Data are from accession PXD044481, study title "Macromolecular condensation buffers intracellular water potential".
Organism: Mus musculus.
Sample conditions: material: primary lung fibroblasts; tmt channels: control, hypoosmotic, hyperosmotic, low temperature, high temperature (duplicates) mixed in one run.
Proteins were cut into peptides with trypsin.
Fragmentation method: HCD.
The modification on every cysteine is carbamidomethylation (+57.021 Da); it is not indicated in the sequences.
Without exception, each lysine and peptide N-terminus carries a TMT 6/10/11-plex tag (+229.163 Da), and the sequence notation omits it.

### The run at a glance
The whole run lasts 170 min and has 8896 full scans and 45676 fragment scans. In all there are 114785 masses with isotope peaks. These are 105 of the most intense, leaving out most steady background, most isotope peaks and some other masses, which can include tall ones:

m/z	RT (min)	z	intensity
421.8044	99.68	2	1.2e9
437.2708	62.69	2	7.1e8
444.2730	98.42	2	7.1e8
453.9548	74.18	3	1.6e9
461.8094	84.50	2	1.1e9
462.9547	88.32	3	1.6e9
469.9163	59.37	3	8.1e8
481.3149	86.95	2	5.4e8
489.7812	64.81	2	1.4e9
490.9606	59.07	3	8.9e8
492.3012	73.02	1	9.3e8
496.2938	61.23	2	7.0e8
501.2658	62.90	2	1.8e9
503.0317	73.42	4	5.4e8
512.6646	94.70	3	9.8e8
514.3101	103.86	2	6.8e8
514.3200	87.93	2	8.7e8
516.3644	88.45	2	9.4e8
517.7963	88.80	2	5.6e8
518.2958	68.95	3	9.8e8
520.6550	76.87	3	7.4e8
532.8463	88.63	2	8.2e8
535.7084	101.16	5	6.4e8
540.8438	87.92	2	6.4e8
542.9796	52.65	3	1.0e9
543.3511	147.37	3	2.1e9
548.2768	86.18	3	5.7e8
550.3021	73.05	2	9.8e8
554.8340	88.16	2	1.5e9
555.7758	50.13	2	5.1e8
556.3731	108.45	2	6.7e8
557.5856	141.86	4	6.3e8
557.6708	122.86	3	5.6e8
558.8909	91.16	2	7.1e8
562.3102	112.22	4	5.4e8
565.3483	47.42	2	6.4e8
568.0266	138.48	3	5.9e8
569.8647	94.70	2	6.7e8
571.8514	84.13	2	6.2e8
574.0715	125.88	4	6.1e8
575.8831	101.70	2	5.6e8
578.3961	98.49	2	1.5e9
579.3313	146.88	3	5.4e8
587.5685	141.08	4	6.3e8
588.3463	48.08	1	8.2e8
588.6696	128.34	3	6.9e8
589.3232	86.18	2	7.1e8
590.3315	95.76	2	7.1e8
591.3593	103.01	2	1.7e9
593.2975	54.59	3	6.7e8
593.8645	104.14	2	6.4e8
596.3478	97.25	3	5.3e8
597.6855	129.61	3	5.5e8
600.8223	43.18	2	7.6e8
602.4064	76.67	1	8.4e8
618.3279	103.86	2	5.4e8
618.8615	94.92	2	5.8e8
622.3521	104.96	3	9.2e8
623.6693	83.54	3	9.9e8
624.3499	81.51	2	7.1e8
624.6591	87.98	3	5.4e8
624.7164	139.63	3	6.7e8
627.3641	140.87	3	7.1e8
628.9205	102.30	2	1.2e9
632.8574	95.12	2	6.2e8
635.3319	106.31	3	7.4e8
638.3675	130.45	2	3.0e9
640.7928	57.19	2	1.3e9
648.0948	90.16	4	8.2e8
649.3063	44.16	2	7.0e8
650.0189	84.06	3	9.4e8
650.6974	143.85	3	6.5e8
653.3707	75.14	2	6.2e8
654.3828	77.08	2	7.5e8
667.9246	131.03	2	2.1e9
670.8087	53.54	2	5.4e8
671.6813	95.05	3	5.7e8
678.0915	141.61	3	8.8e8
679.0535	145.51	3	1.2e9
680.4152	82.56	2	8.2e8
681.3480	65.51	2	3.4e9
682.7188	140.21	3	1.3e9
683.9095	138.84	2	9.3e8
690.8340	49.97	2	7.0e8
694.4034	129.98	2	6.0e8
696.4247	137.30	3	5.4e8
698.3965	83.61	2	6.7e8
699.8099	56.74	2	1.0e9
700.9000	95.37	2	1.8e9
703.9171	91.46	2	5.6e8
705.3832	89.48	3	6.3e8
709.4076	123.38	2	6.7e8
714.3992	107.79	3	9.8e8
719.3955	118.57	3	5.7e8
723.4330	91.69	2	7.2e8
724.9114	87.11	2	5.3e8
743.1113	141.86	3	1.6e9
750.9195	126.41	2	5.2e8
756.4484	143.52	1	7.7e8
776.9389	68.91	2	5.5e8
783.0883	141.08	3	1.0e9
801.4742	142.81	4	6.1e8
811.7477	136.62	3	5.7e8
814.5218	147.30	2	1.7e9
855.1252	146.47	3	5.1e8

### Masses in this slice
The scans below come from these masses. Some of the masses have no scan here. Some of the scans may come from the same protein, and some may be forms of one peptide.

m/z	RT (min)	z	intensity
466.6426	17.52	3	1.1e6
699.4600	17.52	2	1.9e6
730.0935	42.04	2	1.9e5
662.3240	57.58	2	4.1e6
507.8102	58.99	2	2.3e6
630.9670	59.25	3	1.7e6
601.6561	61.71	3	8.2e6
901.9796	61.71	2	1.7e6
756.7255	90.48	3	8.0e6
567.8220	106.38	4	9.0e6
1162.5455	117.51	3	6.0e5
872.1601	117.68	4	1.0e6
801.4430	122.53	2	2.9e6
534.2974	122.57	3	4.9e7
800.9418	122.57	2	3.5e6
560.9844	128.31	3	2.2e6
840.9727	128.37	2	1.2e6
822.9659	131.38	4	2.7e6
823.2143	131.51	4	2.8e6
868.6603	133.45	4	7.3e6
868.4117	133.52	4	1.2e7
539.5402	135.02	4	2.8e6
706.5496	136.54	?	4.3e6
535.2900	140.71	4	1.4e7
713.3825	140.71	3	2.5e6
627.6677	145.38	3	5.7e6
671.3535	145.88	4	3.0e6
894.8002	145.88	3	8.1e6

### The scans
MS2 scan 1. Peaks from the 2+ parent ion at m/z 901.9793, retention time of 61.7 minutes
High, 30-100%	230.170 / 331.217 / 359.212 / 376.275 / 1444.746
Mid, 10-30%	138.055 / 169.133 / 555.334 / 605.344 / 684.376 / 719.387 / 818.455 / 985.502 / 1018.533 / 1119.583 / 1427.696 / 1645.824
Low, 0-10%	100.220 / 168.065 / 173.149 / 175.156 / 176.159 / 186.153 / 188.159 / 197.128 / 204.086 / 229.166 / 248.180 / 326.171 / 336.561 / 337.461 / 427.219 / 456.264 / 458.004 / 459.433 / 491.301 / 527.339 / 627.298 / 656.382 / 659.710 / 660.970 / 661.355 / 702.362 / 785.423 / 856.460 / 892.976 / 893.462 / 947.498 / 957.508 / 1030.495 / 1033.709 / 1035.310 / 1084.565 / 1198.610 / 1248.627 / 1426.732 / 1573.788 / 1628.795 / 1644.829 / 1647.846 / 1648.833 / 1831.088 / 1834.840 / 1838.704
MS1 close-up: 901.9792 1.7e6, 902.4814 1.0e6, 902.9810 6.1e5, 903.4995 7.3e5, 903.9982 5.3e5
Assigned peaks:
int(PV-CO) 169.13
int(PV) 197.13
cleaved tag 230.17
int(PVE) 326.17
a1 331.22
b1 359.21
y1 376.28
int(PVET) 427.22
b2 456.26
y2 491.30
a3 527.34
b3 555.33
y3 605.34
int(PVETAE) 627.30
a4 656.38
b4 684.38
y4-NH3 702.36
y4 719.39
b5 785.42
y5 818.46
b6 856.46
prec-H2O(2+) 892.98
prec-NH3(2+) 893.46
y6 947.50
a7 957.51
b7 985.50
y7 1018.53
b8 1084.57
y8 1119.58
b9 1198.61
y9 1248.63
y11-H2O 1426.73
y11 1444.75
Ranking:
1) EPVETAEVNNDK | very high

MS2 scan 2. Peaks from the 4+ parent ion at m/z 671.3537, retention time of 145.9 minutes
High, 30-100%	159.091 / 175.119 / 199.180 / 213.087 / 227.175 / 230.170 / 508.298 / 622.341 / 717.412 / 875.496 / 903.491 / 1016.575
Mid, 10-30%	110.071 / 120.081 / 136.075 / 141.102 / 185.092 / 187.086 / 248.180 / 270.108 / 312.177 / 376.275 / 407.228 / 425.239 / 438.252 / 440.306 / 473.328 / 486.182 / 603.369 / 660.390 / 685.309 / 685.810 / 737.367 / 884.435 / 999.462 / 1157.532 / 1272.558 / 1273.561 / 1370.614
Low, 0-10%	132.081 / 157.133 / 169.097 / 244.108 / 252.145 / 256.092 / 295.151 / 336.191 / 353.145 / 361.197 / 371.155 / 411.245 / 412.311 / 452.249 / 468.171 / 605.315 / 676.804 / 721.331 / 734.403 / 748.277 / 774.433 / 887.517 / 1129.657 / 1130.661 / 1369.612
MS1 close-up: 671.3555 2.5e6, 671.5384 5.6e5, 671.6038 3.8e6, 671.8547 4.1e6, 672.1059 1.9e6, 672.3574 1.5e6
Assigned peaks:
imm. H 110.07
imm. F 120.08
imm. Y 136.08
int(AP-CO) 141.10
imm. W 159.09
int(AP) 169.10
y1 175.12
int(PD-CO) 185.09
int(LL-CO) 199.18
int(PD) 213.09
int(LL) 227.18
cleaved tag 230.17
int(GW) 244.11
int(PDG) 270.11
y2-NH3 295.15
y2 312.18
int(PDGT) 371.16
y3 411.25
a2 412.31
b2 440.31
int(PDGTD) 486.18
y4 508.30
b3 603.37
y5-NH3 605.32
y5 622.34
b4 660.39
y12(2+) 685.31
y12(2+)+i 685.81
b5 717.41
y6 737.37
a6 875.50
y7 884.44
b6 903.49
y8 999.46
b7 1016.58
b8 1129.66
b8+i 1130.66
y10 1157.53
y11 1272.56
y11+i 1273.56
y12 1369.61
y12+i 1370.61
Ranking:
1) PIYGGWLLLAPDGTDFDNPVHR | very high

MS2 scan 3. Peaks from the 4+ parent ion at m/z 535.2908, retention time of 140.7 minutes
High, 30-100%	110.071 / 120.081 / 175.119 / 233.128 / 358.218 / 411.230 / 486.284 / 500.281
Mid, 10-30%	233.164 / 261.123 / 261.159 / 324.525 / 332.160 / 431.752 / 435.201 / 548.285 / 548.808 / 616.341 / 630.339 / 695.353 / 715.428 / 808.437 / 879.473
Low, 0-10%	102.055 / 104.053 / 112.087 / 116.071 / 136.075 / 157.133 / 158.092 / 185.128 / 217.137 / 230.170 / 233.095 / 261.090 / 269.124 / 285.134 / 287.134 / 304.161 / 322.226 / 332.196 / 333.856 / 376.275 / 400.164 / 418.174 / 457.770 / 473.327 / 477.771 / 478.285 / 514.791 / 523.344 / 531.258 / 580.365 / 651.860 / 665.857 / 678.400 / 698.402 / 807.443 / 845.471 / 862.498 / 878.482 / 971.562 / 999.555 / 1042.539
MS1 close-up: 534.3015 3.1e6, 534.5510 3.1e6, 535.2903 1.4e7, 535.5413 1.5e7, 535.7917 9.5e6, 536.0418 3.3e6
Assigned peaks:
imm. E 102.06
imm. M 104.05
imm. H 110.07
imm. R-NH3 112.09
imm. F 120.08
imm. Y 136.08
int(AI-CO) 157.13
y1-NH3 158.09
y1 175.12
int(AI) 185.13
cleaved tag 230.17
int(ME-CO) 233.10
int(PY-CO) 233.13
int(IF-CO) 233.16
int(ME) 261.09
int(PY) 261.12
int(IF) 261.16
int(FH) 285.13
y2-NH3 287.13
y2 304.16
int(PYA) 332.16
int(AIF) 332.20
b6(3+) 333.86
b4(2+) 358.22
int(DFH) 400.16
y3-NH3 418.17
b5(2+) 431.75
y3 435.20
b6(2+) 500.28
y4-NH3 531.26
y4 548.29
b7(2+) 548.81
b8(2+) 630.34
b9(2+) 665.86
y5 695.35
b4-NH3 698.40
b4 715.43
y6 808.44
b5-NH3 845.47
b5 862.50
y7 879.47
a6 971.56
b6 999.56
y8 1042.54
Ranking:
1) TRLDFHPYAIFLMER | very high

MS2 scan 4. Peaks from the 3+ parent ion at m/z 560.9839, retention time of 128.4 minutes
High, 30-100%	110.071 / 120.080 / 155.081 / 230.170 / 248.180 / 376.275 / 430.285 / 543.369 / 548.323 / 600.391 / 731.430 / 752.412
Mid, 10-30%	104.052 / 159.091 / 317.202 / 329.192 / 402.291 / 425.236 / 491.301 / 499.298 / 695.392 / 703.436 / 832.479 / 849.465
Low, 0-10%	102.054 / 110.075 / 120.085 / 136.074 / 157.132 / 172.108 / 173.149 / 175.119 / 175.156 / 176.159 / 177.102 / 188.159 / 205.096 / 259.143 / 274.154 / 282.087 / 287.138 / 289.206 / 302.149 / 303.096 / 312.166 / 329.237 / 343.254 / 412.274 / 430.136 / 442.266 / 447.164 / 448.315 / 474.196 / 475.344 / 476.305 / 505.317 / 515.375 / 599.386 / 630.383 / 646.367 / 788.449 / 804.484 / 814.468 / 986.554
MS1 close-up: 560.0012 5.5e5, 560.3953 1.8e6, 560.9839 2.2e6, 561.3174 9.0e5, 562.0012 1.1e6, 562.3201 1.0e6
Assigned peaks:
imm. M 104.05
imm. F 120.08
int(PG) 155.08
int(GF-CO) 177.10
int(GF) 205.10
cleaved tag 230.17
a1 289.21
int(PGF) 302.15
b1 317.20
y1 376.28
a2 402.29
b2-H2O 412.27
y6(2+) 425.24
b2 430.29
int(PGFGD) 474.20
y2 491.30
a3 515.38
b3 543.37
y3 548.32
b4 600.39
y4 695.39
a5 703.44
b5 731.43
y5 752.41
a6 804.48
b6-H2O 814.47
b6 832.48
y6 849.47
b8 986.55
Ranking:
1) SILGMTPGFGDK | very high

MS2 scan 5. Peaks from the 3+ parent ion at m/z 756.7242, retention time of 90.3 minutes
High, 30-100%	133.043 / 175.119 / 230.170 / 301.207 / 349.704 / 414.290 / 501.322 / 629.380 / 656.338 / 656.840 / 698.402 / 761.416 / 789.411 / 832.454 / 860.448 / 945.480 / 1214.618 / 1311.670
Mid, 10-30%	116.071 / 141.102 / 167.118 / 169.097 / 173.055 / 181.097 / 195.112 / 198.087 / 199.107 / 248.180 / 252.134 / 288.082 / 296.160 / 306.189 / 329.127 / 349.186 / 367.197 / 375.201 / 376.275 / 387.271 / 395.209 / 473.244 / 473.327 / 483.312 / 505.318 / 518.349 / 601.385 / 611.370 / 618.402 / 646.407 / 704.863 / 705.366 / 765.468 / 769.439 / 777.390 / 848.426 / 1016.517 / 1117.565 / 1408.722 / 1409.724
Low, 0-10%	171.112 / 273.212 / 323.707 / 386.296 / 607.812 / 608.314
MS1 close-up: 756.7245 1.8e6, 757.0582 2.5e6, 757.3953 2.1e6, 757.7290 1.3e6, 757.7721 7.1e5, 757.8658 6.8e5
Assigned peaks:
imm. C(cam) 133.04
int(AP-CO) 141.10
int(PP-CO) 167.12
int(AP) 169.10
int(PT-CO) 171.11
y1 175.12
int(PT-H2O) 181.10
int(PP) 195.11
int(PT) 199.11
cleaved tag 230.17
a1 273.21
int(PPT) 296.16
b1 301.21
int(CAP) 329.13
int(PPTA) 367.20
a2 386.30
y3 387.27
b2 414.29
y8(2+) 473.24
a3 473.33
b3-H2O 483.31
b3 501.32
a4 601.39
y11(2+) 607.81
y11(2+)+i 608.31
b4-H2O 611.37
b4 629.38
y12(2+) 656.34
y12(2+)+i 656.84
y13(2+) 704.86
y13(2+)+i 705.37
a5 761.42
y6 777.39
b5 789.41
a6 832.45
y7 848.43
b6 860.45
y8 945.48
y9 1016.52
y10 1117.57
y11 1214.62
y12 1311.67
y13 1408.72
y13+i 1409.72
Ranking:
1) ALSQCAPPPTAPACTELVR | very high

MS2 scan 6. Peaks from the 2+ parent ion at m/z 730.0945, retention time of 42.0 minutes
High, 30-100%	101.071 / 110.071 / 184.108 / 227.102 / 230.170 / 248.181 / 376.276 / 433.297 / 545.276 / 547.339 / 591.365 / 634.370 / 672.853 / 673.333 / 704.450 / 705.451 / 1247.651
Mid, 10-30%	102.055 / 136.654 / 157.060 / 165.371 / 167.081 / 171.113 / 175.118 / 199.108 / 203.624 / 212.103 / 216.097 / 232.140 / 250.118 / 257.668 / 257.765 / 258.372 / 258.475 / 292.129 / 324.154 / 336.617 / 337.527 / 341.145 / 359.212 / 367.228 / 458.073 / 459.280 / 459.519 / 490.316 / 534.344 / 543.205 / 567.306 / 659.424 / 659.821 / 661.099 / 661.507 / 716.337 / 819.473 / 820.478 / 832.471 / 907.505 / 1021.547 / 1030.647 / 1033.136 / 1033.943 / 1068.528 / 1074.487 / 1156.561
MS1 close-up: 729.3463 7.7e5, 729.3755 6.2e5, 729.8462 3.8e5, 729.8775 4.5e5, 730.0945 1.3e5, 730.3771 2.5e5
Assigned peaks: -
Ranking: not identified

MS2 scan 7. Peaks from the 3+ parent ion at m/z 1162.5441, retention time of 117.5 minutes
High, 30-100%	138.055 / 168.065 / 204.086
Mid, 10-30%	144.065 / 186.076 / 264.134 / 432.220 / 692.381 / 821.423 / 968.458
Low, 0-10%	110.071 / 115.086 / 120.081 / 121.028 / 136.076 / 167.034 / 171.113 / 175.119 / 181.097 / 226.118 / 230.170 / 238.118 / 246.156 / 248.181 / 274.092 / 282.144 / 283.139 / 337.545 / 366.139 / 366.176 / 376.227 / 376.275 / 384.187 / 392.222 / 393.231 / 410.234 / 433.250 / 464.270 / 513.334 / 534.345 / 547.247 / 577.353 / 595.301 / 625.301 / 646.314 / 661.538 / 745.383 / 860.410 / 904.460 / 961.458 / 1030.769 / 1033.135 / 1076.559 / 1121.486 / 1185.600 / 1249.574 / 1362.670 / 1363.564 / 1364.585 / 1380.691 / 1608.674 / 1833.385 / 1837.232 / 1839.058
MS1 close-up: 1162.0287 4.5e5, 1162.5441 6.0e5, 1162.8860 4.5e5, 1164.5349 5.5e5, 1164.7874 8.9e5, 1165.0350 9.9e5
Assigned peaks:
imm. Y 136.08
y1 175.12
cleaved tag 230.17
y2 246.16
int(PQG) 283.14
int(PQGT) 384.19
b1 393.23
y4 432.22
b2 464.27
y5 547.25
b3 577.35
y6 646.31
b4 692.38
y7 745.38
b5 821.42
y8 860.41
b6-CH4SO 904.46
y9 961.46
b6 968.46
y10 1121.49
b10-H2O 1362.67
b10 1380.69
y14 1608.67
Ranking:
1) YALDEM(+15.99)PTTLPQGTINMNQCTDVVDGEAR picked at isotope +1 | high

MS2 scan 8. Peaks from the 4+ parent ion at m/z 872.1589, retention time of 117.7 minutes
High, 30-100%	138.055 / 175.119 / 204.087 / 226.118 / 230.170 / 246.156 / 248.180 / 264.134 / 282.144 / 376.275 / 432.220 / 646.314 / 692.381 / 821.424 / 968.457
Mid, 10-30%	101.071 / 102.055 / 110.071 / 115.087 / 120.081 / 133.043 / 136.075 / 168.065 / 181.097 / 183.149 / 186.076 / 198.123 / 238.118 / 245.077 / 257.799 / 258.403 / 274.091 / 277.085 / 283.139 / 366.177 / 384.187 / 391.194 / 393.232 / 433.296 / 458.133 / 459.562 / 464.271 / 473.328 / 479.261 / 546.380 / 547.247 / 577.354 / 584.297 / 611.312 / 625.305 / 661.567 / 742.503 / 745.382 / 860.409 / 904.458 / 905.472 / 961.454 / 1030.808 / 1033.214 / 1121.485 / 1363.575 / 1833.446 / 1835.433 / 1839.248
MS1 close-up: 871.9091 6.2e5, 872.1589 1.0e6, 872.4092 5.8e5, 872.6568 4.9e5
Assigned peaks:
imm. Q 101.07
imm. E 102.06
imm. C(cam) 133.04
imm. Y 136.08
y1 175.12
int(PQ-CO) 198.12
int(PQ) 226.12
cleaved tag 230.17
int(DE) 245.08
y2 246.16
int(EM(+15.99)) 277.09
int(PQG) 283.14
int(PQGT) 384.19
b1 393.23
y4 432.22
b2 464.27
y5 547.25
b3 577.35
int(PQGTIN) 611.31
y6 646.31
b4 692.38
y7 745.38
b5 821.42
y8 860.41
b6-CH4SO 904.46
y9 961.45
b6 968.46
y10 1121.49
Ranking:
1) YALDEM(+15.99)PTTLPQGTINMNQCTDVVDGEAR picked at isotope +1 | moderate
2) YALDEM(+15.99)PTTLPQGTIN(+0.98)MNQCTDVVDGEAR | very low
3) YALDEM(+15.99)PTTLPQ(+0.98)GTINMNQCTDVVDGEAR | very low
A deamidated peptide is hard to tell from a heavier isotope of the unmodified one.

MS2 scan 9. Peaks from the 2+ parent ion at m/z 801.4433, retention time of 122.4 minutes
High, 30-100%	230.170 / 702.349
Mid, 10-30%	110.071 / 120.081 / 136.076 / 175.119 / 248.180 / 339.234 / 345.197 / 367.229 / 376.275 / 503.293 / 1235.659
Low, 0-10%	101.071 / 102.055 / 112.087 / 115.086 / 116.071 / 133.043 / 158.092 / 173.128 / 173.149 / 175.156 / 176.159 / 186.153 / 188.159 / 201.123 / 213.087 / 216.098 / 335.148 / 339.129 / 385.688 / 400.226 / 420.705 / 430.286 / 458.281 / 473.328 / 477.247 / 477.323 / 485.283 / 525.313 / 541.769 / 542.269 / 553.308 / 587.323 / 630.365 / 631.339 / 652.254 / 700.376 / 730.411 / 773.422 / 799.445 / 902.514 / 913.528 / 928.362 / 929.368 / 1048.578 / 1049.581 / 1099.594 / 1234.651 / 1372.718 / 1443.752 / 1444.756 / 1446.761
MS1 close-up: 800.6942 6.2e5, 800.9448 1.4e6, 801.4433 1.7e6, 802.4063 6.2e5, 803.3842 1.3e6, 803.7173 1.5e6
Assigned peaks:
imm. Q 101.07
imm. H 110.07
imm. R-NH3 112.09
imm. F 120.08
y1-NH3 158.09
y1 175.12
cleaved tag 230.17
a1 339.23
b1 367.23
y4-H2O 485.28
y4 503.29
a2 525.31
b2 553.31
b3 700.38
b4 799.45
y9 1048.58
y9+i 1049.58
y10 1234.65
y10+i 1235.66
Ranking:
1) HWFVLADQSLR picked at isotope +1 | very high

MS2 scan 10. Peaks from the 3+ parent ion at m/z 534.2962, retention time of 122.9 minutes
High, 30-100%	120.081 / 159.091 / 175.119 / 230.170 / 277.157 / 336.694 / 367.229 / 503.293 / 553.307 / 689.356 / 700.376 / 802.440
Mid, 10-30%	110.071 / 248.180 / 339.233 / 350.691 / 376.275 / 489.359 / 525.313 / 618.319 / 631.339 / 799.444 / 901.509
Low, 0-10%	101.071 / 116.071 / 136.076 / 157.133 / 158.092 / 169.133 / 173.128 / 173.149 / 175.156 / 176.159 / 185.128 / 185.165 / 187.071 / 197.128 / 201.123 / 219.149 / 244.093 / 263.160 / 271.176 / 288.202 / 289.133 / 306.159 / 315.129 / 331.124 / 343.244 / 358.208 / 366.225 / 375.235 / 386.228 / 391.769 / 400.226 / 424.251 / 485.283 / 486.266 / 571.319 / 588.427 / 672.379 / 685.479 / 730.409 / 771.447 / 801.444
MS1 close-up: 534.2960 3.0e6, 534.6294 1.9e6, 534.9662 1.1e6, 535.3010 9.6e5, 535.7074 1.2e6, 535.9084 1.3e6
Assigned peaks:
imm. Q 101.07
imm. H 110.07
imm. F 120.08
int(LA-CO) 157.13
y1-NH3 158.09
imm. W 159.09
int(SL-CO) 173.13
y1 175.12
int(LA) 185.13
int(AD) 187.07
int(SL) 201.12
cleaved tag 230.17
int(DQ) 244.09
y2-NH3 271.18
b2(2+) 277.16
y2 288.20
int(ADQ) 315.13
int(DQS) 331.12
a1 339.23
b3(2+) 350.69
y3-NH3 358.21
b1 367.23
y3 375.24
b4(2+) 400.23
y4-H2O 485.28
y4-NH3 486.27
y4 503.29
a2 525.31
b2 553.31
y5 618.32
a3 672.38
y6 689.36
b3 700.38
a4 771.45
b4 799.44
y7 802.44
y8 901.51
Ranking:
1) HWFVLADQSLR | very high

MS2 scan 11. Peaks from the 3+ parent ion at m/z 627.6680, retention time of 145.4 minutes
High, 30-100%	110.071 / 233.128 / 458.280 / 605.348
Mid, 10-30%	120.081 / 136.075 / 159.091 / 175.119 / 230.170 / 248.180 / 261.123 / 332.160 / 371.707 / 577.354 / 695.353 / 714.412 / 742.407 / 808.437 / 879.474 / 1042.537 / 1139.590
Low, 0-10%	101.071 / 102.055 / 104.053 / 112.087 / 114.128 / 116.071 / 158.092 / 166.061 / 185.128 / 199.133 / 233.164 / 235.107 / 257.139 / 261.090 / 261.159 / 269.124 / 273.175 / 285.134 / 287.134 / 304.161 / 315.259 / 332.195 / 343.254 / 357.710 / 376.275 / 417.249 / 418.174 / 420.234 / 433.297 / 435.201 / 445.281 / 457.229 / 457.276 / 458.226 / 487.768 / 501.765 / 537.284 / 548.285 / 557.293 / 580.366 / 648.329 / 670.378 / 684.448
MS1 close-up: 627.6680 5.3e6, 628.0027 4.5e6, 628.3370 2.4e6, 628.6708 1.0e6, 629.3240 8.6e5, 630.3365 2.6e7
Relative to scan 3, the neutral mass is about 257.15 Da lighter. The peaks in common include scan 3's y1, y2, y3, y4, y5, y6, y7 and y8. Shifted by that mass, divided by the ion's charge: that scan's b4 to 458.28 (b2 here), b5 to 605.35 (b3 here), b6 to 742.41 (b4 here), b6(2+) to 371.71 (b4(2+) here), b7(2+) to 420.23 (b5(2+) here).
Assigned peaks:
imm. E 102.06
imm. M 104.05
imm. H 110.07
imm. R-NH3 112.09
imm. F 120.08
imm. Y 136.08
y1-NH3 158.09
y1 175.12
int(AI) 185.13
cleaved tag 230.17
int(PY-CO) 233.13
int(IF-CO) 233.16
int(YA) 235.11
int(FH-CO) 257.14
int(ME) 261.09
int(PY) 261.12
int(IF) 261.16
int(FH) 285.13
y2-NH3 287.13
y2 304.16
a1 315.26
int(PYA) 332.16
int(AIF) 332.20
b1 343.25
b4(2+) 371.71
y3-NH3 418.17
b5(2+) 420.23
y3 435.20
int(AIFL) 445.28
b2 458.28
b6(2+) 501.77
b7(2+) 537.28
y4 548.29
a3 577.35
b3 605.35
y5 695.35
a4 714.41
b4 742.41
y6 808.44
y7 879.47
y8 1042.54
y9 1139.59
Ranking:
1) LDFHPYAIFLMER | very high

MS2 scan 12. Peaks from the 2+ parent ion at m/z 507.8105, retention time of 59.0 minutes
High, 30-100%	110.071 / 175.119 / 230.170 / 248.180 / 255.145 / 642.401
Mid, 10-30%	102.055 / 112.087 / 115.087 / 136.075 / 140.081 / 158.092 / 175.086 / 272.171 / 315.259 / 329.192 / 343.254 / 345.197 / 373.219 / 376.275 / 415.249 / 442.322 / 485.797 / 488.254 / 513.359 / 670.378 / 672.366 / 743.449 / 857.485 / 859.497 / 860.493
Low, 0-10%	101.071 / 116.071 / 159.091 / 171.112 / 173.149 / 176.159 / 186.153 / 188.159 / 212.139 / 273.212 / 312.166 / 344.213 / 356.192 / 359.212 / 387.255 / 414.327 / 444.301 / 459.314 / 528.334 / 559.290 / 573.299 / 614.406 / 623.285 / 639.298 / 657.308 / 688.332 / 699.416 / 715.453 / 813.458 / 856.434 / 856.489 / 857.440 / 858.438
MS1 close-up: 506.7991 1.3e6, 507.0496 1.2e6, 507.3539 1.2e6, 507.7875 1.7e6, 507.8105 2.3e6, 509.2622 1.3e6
Assigned peaks:
imm. E 102.06
imm. R-NH3 112.09
y1-NH3 158.09
y1 175.12
cleaved tag 230.17
y2-NH3 255.15
y2 272.17
a1 315.26
b1 343.25
y3-NH3 356.19
y3 373.22
b3 513.36
a4 614.41
b4 642.40
y6 672.37
a5 715.45
b5 743.45
Ranking:
1) LLGETPR | low
2) IIGETPR | low
I/L variants: identical fragment masses.

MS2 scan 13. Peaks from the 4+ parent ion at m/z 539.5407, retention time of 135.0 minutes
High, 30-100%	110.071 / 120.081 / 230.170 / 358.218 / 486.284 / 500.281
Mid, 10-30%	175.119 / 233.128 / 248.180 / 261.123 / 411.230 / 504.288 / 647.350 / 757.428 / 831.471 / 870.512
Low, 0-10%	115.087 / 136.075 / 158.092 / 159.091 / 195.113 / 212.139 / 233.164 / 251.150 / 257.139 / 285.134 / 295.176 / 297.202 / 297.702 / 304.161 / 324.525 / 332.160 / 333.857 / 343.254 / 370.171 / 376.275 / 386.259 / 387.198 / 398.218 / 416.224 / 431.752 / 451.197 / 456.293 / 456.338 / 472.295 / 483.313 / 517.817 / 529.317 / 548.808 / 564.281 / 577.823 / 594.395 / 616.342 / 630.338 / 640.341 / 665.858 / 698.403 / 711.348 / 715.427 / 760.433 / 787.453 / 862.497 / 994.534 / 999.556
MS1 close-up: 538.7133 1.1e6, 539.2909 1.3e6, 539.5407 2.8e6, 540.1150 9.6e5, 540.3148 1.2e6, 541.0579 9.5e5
Assigned peaks:
imm. H 110.07
imm. F 120.08
imm. Y 136.08
y1-NH3 158.09
y1 175.12
cleaved tag 230.17
int(PY-CO) 233.13
int(FH-CO) 257.14
int(PY) 261.12
int(FH) 285.13
y2 304.16
int(PYA) 332.16
b6(3+) 333.86
b4(2+) 358.22
y3-CH4SO 387.20
b5(2+) 431.75
y3 451.20
b6(2+) 500.28
b7(2+) 548.81
y4 564.28
b8(2+) 630.34
y5-CH4SO 647.35
b9(2+) 665.86
b4-NH3 698.40
y5 711.35
b4 715.43
y6-CH4SO 760.43
y7-CH4SO 831.47
b5 862.50
y8-CH4SO 994.53
b6 999.56
Ranking:
1) TRLDFHPYAIFLM(+15.99)ER picked at isotope +1 | very high

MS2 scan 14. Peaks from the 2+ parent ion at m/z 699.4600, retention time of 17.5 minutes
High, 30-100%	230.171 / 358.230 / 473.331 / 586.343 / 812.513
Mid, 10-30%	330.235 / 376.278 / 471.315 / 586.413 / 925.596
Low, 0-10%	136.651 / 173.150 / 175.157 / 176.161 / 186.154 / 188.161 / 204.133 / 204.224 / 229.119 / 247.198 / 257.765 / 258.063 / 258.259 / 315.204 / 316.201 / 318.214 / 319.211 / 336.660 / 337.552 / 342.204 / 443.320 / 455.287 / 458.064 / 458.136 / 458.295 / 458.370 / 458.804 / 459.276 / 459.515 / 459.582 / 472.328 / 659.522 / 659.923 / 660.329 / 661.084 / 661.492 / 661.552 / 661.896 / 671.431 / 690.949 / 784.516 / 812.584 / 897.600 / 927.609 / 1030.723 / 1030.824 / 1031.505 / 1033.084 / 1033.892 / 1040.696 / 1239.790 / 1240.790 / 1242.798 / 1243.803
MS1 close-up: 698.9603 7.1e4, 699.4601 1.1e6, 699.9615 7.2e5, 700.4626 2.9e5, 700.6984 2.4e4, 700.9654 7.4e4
Assigned peaks:
int(LD) 229.12
cleaved tag 230.17
a1 330.24
int(LDL) 342.20
b1 358.23
y1 376.28
a2 443.32
int(LDLL) 455.29
b2 471.32
y2 473.33
b3 586.34
y3 586.41
prec-NH3(2+) 690.95
a5 784.52
b5 812.51
y5 812.58
a6 897.60
b6 925.60
y6 927.61
y7 1040.70
Ranking:
1) QLDLLLPK | very high

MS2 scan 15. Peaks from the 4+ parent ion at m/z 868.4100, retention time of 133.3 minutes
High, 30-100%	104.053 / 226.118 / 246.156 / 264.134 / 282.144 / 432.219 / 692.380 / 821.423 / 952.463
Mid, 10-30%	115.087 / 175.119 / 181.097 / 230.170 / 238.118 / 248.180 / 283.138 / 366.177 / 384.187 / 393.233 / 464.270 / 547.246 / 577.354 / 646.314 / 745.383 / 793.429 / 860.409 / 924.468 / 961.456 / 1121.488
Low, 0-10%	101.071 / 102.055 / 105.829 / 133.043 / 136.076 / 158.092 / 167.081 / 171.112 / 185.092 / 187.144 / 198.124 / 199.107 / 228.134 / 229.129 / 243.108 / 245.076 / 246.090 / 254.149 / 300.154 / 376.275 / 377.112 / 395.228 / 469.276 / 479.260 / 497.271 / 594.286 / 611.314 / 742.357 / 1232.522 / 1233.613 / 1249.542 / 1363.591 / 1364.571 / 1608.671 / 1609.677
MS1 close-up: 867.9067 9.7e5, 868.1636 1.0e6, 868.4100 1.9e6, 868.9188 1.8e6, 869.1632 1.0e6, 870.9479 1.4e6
Assigned peaks:
imm. Q 101.07
imm. E 102.06
imm. M 104.05
imm. C(cam) 133.04
imm. Y 136.08
y1-NH3 158.09
int(PT-CO) 171.11
y1 175.12
int(PT-H2O) 181.10
int(PQ-CO) 198.12
int(PT) 199.11
int(PQ) 226.12
int(IN) 228.13
y2-NH3 229.13
cleaved tag 230.17
int(NQ) 243.11
int(DE) 245.08
int(NM) 246.09
y2 246.16
int(PQG) 283.14
int(ALD) 300.15
int(CTD) 377.11
int(PQGT) 384.19
b1 393.23
y4 432.22
b2 464.27
int(PQGTI) 497.27
y5 547.25
b3 577.35
int(PQGTIN) 611.31
y6 646.31
b4 692.38
y7 745.38
a5 793.43
b5 821.42
y8 860.41
a6 924.47
b6 952.46
y9 961.46
y10 1121.49
y11-NH3 1232.52
y11 1249.54
y12 1363.59
y14 1608.67
y14+i 1609.68
Ranking:
1) YALDEMPTTLPQGTINMNQCTDVVDGEAR picked at isotope +2 | low
2) YALDEMPTTLPQGTINMN(+0.98)QCTDVVDGEAR picked at isotope +1 | very low
3) YALDEMPTTLPQ(+0.98)GTINMNQCTDVVDGEAR picked at isotope +1 | very low
4) YALDEMPTTLPQGTIN(+0.98)MNQCTDVVDGEAR picked at isotope +1 | very low
A deamidated peptide is hard to tell from a heavier isotope of the unmodified one.

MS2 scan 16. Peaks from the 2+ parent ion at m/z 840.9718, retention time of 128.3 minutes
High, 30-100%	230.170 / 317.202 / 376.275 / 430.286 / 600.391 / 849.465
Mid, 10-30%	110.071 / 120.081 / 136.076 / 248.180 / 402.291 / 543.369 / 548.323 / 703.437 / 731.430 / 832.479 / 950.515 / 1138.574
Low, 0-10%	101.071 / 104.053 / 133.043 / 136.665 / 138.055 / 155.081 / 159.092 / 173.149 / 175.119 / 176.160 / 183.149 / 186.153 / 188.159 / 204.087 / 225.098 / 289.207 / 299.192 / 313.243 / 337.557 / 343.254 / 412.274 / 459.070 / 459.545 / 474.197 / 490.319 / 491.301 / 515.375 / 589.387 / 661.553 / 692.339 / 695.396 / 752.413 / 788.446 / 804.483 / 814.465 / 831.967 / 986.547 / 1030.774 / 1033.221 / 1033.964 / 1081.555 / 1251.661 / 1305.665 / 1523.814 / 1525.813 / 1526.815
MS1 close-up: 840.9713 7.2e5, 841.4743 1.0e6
The same neutral mass as scan 4, at another charge and at about the same time. The peaks in common include that scan's b6, b8, y1, y2, y3, y4, y5 and y6.
Assigned peaks:
imm. M 104.05
imm. F 120.08
int(PG) 155.08
cleaved tag 230.17
a1 289.21
b1 317.20
y1 376.28
a2 402.29
b2-H2O 412.27
b2 430.29
int(PGFGD) 474.20
y2 491.30
a3 515.38
b3 543.37
y3 548.32
b4 600.39
y4 695.40
a5 703.44
b5 731.43
y5 752.41
a6 804.48
b6-H2O 814.47
prec-H2O(2+) 831.97
b6 832.48
y6 849.47
y7 950.52
b8 986.55
y8 1081.56
y9 1138.57
y10 1251.66
b11 1305.67
Ranking:
1) SILGMTPGFGDK | very high

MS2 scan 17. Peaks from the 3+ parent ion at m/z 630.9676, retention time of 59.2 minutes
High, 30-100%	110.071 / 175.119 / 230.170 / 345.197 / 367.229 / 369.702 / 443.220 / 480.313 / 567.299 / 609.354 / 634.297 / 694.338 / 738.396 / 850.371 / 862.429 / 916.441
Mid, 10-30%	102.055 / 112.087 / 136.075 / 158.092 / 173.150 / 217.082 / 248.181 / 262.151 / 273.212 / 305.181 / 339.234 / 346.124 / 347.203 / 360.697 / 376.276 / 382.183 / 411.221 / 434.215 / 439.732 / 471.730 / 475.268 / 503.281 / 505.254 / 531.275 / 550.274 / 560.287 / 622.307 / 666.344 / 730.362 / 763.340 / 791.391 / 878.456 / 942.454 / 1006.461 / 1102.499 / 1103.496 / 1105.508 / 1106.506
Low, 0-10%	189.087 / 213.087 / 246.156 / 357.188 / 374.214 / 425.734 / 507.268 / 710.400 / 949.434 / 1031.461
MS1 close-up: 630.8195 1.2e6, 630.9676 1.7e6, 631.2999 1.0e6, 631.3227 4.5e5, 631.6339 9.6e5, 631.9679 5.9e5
Assigned peaks:
imm. E 102.06
imm. H 110.07
imm. R-NH3 112.09
y1-NH3 158.09
y1 175.12
int(SE-CO) 189.09
int(SE) 217.08
cleaved tag 230.17
y2 246.16
b3(2+) 305.18
a1 339.23
int(SEE) 346.12
y3-NH3 357.19
b4-H2O(2+) 360.70
b1 367.23
b4(2+) 369.70
y3 374.21
b5-H2O(2+) 434.22
b5(2+) 443.22
b6(2+) 471.73
b2 480.31
y4 505.25
b3 609.35
y5 634.30
a4 710.40
b4 738.40
y6 763.34
y7 850.37
b6-CH4SO 878.46
b6 942.45
y8 949.43
y9 1006.46
Ranking:
1) HLEEM(+15.99)GVSEEMQAR | very high
Probable second peptide in the scan: DWYPAHSR, 2+, precursor 630.82. Ions: y2 262.15, b2 531.28, y5 567.30, b3 694.34, y6 730.36, b4 791.39, b5 862.43, y7 916.44

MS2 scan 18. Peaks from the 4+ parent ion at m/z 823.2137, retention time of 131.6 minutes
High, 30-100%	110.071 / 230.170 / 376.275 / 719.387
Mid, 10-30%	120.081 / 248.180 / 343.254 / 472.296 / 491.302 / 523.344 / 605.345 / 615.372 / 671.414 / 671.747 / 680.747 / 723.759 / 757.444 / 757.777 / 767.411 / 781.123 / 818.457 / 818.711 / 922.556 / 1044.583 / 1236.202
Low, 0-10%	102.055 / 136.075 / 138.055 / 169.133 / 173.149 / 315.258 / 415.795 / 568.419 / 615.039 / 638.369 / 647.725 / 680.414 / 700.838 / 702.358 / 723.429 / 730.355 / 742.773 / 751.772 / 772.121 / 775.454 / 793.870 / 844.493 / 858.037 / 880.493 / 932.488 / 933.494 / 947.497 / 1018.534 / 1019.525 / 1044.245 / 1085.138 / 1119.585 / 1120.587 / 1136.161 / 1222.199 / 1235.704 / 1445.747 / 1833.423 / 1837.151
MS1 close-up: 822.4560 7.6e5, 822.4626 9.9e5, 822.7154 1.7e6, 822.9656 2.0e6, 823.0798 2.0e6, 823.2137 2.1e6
Assigned peaks:
imm. E 102.06
imm. F 120.08
cleaved tag 230.17
a1 315.26
b1 343.25
y1 376.28
y2 491.30
y3 605.35
b12(3+) 615.04
b12(3+)+i 615.37
b14(3+) 680.41
b14(3+)+i 680.75
y4-NH3 702.36
y4 719.39
b15(3+) 723.43
b15(3+)+i 723.76
y5 818.46
y6 947.50
y7 1018.53
y8 1119.59
y8+i 1120.59
Ranking:
1) ILRPGGCLFLKEPVETAEVNNDK picked at isotope +3 | very high

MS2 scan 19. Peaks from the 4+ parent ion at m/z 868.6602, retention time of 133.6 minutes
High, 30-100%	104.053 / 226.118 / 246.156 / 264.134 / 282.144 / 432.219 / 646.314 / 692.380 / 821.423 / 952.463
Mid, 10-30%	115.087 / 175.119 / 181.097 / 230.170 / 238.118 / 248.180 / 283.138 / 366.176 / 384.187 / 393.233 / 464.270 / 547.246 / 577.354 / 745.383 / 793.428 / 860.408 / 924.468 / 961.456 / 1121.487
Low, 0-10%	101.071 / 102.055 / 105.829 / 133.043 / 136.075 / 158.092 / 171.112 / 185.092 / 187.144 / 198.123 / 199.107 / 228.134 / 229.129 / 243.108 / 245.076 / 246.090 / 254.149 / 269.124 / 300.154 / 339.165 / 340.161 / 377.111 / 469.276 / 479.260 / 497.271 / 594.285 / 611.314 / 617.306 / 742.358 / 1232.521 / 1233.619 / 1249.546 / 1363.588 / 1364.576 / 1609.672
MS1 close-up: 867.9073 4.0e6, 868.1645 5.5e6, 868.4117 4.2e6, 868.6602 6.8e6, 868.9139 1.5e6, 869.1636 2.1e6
Assigned peaks:
imm. Q 101.07
imm. E 102.06
imm. M 104.05
imm. C(cam) 133.04
imm. Y 136.08
y1-NH3 158.09
int(PT-CO) 171.11
y1 175.12
int(PT-H2O) 181.10
int(PQ-CO) 198.12
int(PT) 199.11
int(PQ) 226.12
y2-NH3 229.13
cleaved tag 230.17
int(NQ) 243.11
int(DE) 245.08
int(MN) 246.09
y2 246.16
int(PQG) 283.14
int(ALD) 300.15
int(CTD) 377.11
int(PQGT) 384.19
b1 393.23
y4 432.22
b2 464.27
int(PQGTI) 497.27
y5 547.25
b3 577.35
y6 646.31
b4 692.38
y7 745.38
a5 793.43
b5 821.42
y8 860.41
a6 924.47
b6 952.46
y9 961.46
y10 1121.49
y11-NH3 1232.52
y11 1249.55
y12 1363.59
Ranking:
1) YALDEMPTTLPQGTIN(+0.98)MNQCTDVVDGEAR picked at isotope +2 | low
2) YALDEMPTTLPQGTINMN(+0.98)QCTDVVDGEAR picked at isotope +2 | very low
3) YALDEMPTTLPQGTINMNQCTDVVDGEAR picked at isotope +3 | very low
4) YALDEMPTTLPQ(+0.98)GTINMNQCTDVVDGEAR picked at isotope +2 | very low
A deamidated peptide is hard to tell from a heavier isotope of the unmodified one.

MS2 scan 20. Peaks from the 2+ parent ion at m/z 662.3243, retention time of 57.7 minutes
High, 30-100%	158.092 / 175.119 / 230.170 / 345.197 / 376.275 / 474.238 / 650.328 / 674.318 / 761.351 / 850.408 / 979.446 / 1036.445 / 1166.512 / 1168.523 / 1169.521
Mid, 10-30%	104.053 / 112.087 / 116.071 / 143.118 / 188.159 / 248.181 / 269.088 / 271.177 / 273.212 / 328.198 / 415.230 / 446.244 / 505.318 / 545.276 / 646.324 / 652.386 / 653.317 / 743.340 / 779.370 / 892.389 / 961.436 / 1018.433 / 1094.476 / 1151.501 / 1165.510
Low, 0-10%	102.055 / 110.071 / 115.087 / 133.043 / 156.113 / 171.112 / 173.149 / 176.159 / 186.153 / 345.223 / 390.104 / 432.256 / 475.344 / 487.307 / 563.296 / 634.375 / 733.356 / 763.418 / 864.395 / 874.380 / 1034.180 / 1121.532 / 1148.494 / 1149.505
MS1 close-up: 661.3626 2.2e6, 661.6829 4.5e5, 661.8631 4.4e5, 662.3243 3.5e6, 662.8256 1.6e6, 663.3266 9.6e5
Assigned peaks:
imm. E 102.06
imm. M 104.05
imm. R-NH3 112.09
int(GL-CO) 143.12
y1-NH3 158.09
int(GL) 171.11
y1 175.12
cleaved tag 230.17
y2-NH3 271.18
y3-NH3 328.20
b1 345.20
y3 345.22
y4-NH3 415.23
y4 432.26
a2 446.24
b2 474.24
b3 545.28
y5 563.30
a4 646.32
y6 650.33
prec-H2O(2+) 653.32
b4 674.32
a5 733.36
b5-H2O 743.34
b5 761.35
y7 779.37
y8 850.41
a6 864.40
b6-H2O 874.38
b6 892.39
y9-H2O 961.44
y9 979.45
b8-H2O 1018.43
b8 1036.45
Ranking:
1) DEAESMSGLR | very high

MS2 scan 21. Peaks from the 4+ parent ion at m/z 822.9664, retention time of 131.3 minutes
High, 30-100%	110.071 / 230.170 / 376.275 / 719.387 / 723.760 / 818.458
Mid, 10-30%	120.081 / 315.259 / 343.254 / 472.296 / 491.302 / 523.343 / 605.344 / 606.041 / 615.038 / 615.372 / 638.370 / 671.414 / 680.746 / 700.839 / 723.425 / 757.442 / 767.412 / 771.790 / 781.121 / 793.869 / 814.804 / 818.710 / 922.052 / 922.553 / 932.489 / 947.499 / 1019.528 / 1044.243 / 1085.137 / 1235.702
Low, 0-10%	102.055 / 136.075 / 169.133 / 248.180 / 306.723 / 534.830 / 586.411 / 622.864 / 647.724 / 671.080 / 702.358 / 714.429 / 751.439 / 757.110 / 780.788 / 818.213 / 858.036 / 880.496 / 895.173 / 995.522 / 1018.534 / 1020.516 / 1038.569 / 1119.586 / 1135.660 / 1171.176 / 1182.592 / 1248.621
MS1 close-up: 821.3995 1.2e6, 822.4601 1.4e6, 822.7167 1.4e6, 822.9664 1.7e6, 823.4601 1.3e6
Assigned peaks:
imm. E 102.06
imm. F 120.08
cleaved tag 230.17
b3(2+) 306.72
a1 315.26
b1 343.25
y1 376.28
y2 491.30
y3 605.34
b12(3+) 615.04
b12(3+)+i 615.37
y4-NH3 702.36
y4 719.39
b15(3+) 723.43
b15(3+)+i 723.76
b16(3+) 757.11
b16(3+)+i 757.44
b17(3+) 780.79
b17(3+)+i 781.12
prec-NH3(4+) 818.21
y5 818.46
b12(2+) 922.05
b12(2+)+i 922.55
y6 947.50
y7 1018.53
y8 1119.59
y9 1248.62
Ranking:
1) ILRPGGCLFLKEPVETAEVNNDK picked at isotope +2 | very high

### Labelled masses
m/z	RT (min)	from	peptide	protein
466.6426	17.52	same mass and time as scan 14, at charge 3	QLDLLLPK	Ptgis
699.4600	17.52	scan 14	QLDLLLPK	Ptgis
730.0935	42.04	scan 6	unlabelled	-
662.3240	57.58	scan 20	DEAESMSGLR	Mprip
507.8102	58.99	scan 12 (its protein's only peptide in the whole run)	LLGETPR (I or L uncertain)	Ercc6l2 (or a close relative) (rests on one peptide)
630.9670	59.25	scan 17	HLEEM(+15.99)GVSEEMQAR	Ptgis
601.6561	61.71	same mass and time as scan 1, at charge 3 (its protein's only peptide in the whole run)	EPVETAEVNNDK	Ciapin1 (rests on one peptide)
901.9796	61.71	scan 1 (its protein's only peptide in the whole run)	EPVETAEVNNDK	Ciapin1 (rests on one peptide)
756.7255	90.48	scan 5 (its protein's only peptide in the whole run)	ALSQCAPPPTAPACTELVR	Igfbp3 (rests on one peptide)
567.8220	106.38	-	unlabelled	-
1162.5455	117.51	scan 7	YALDEM(+15.99)PTTLPQGTINMNQCTDVVDGEAR picked at isotope +1	Mprip
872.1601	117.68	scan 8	YALDEM(+15.99)PTTLPQGTINMNQCTDVVDGEAR picked at isotope +1 (uncertain)	Mprip
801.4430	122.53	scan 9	HWFVLADQSLR picked at isotope +1	Mprip
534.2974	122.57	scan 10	HWFVLADQSLR	Mprip
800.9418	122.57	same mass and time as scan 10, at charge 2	HWFVLADQSLR	Mprip
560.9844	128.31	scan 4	SILGMTPGFGDK	Glud1
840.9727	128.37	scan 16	SILGMTPGFGDK	Glud1
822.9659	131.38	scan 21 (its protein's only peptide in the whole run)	ILRPGGCLFLKEPVETAEVNNDK picked at isotope +2	Ciapin1 (rests on one peptide)
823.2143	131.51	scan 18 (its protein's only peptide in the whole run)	ILRPGGCLFLKEPVETAEVNNDK picked at isotope +3	Ciapin1 (rests on one peptide)
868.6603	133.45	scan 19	YALDEMPTTLPQGTIN(+0.98)MNQCTDVVDGEAR picked at isotope +2 (uncertain)	Mprip
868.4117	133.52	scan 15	YALDEMPTTLPQGTINMNQCTDVVDGEAR picked at isotope +2 (uncertain)	Mprip
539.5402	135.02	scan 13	TRLDFHPYAIFLM(+15.99)ER picked at isotope +1	Ptgis
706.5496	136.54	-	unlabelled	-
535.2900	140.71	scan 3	TRLDFHPYAIFLMER	Ptgis
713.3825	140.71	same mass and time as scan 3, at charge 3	TRLDFHPYAIFLMER	Ptgis
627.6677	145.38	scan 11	LDFHPYAIFLMER	Ptgis
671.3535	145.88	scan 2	PIYGGWLLLAPDGTDFDNPVHR	Mprip
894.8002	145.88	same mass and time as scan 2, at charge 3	PIYGGWLLLAPDGTDFDNPVHR	Mprip

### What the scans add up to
- Scans 1, 18 and 21: 2 peptides of Anamorsin (Ciapin1, Q8WTY4). These scans cover residues 86-108 of its 309 residues.
- Scans 2, 7, 8, 9, 10, 15, 19 and 20: 4 peptides of Myosin phosphatase Rho-interacting protein (Mprip, Q5SWZ5). These scans cover residues 44-65, 84-112, 369-379 and 1902-1911 of its 2269 residues.
- Scans 3, 11, 13, 14 and 17: 4 peptides of Prostacyclin synthase (Ptgis, O35074). These scans cover residues 93-107, 210-217 and 263-276 of its 501 residues.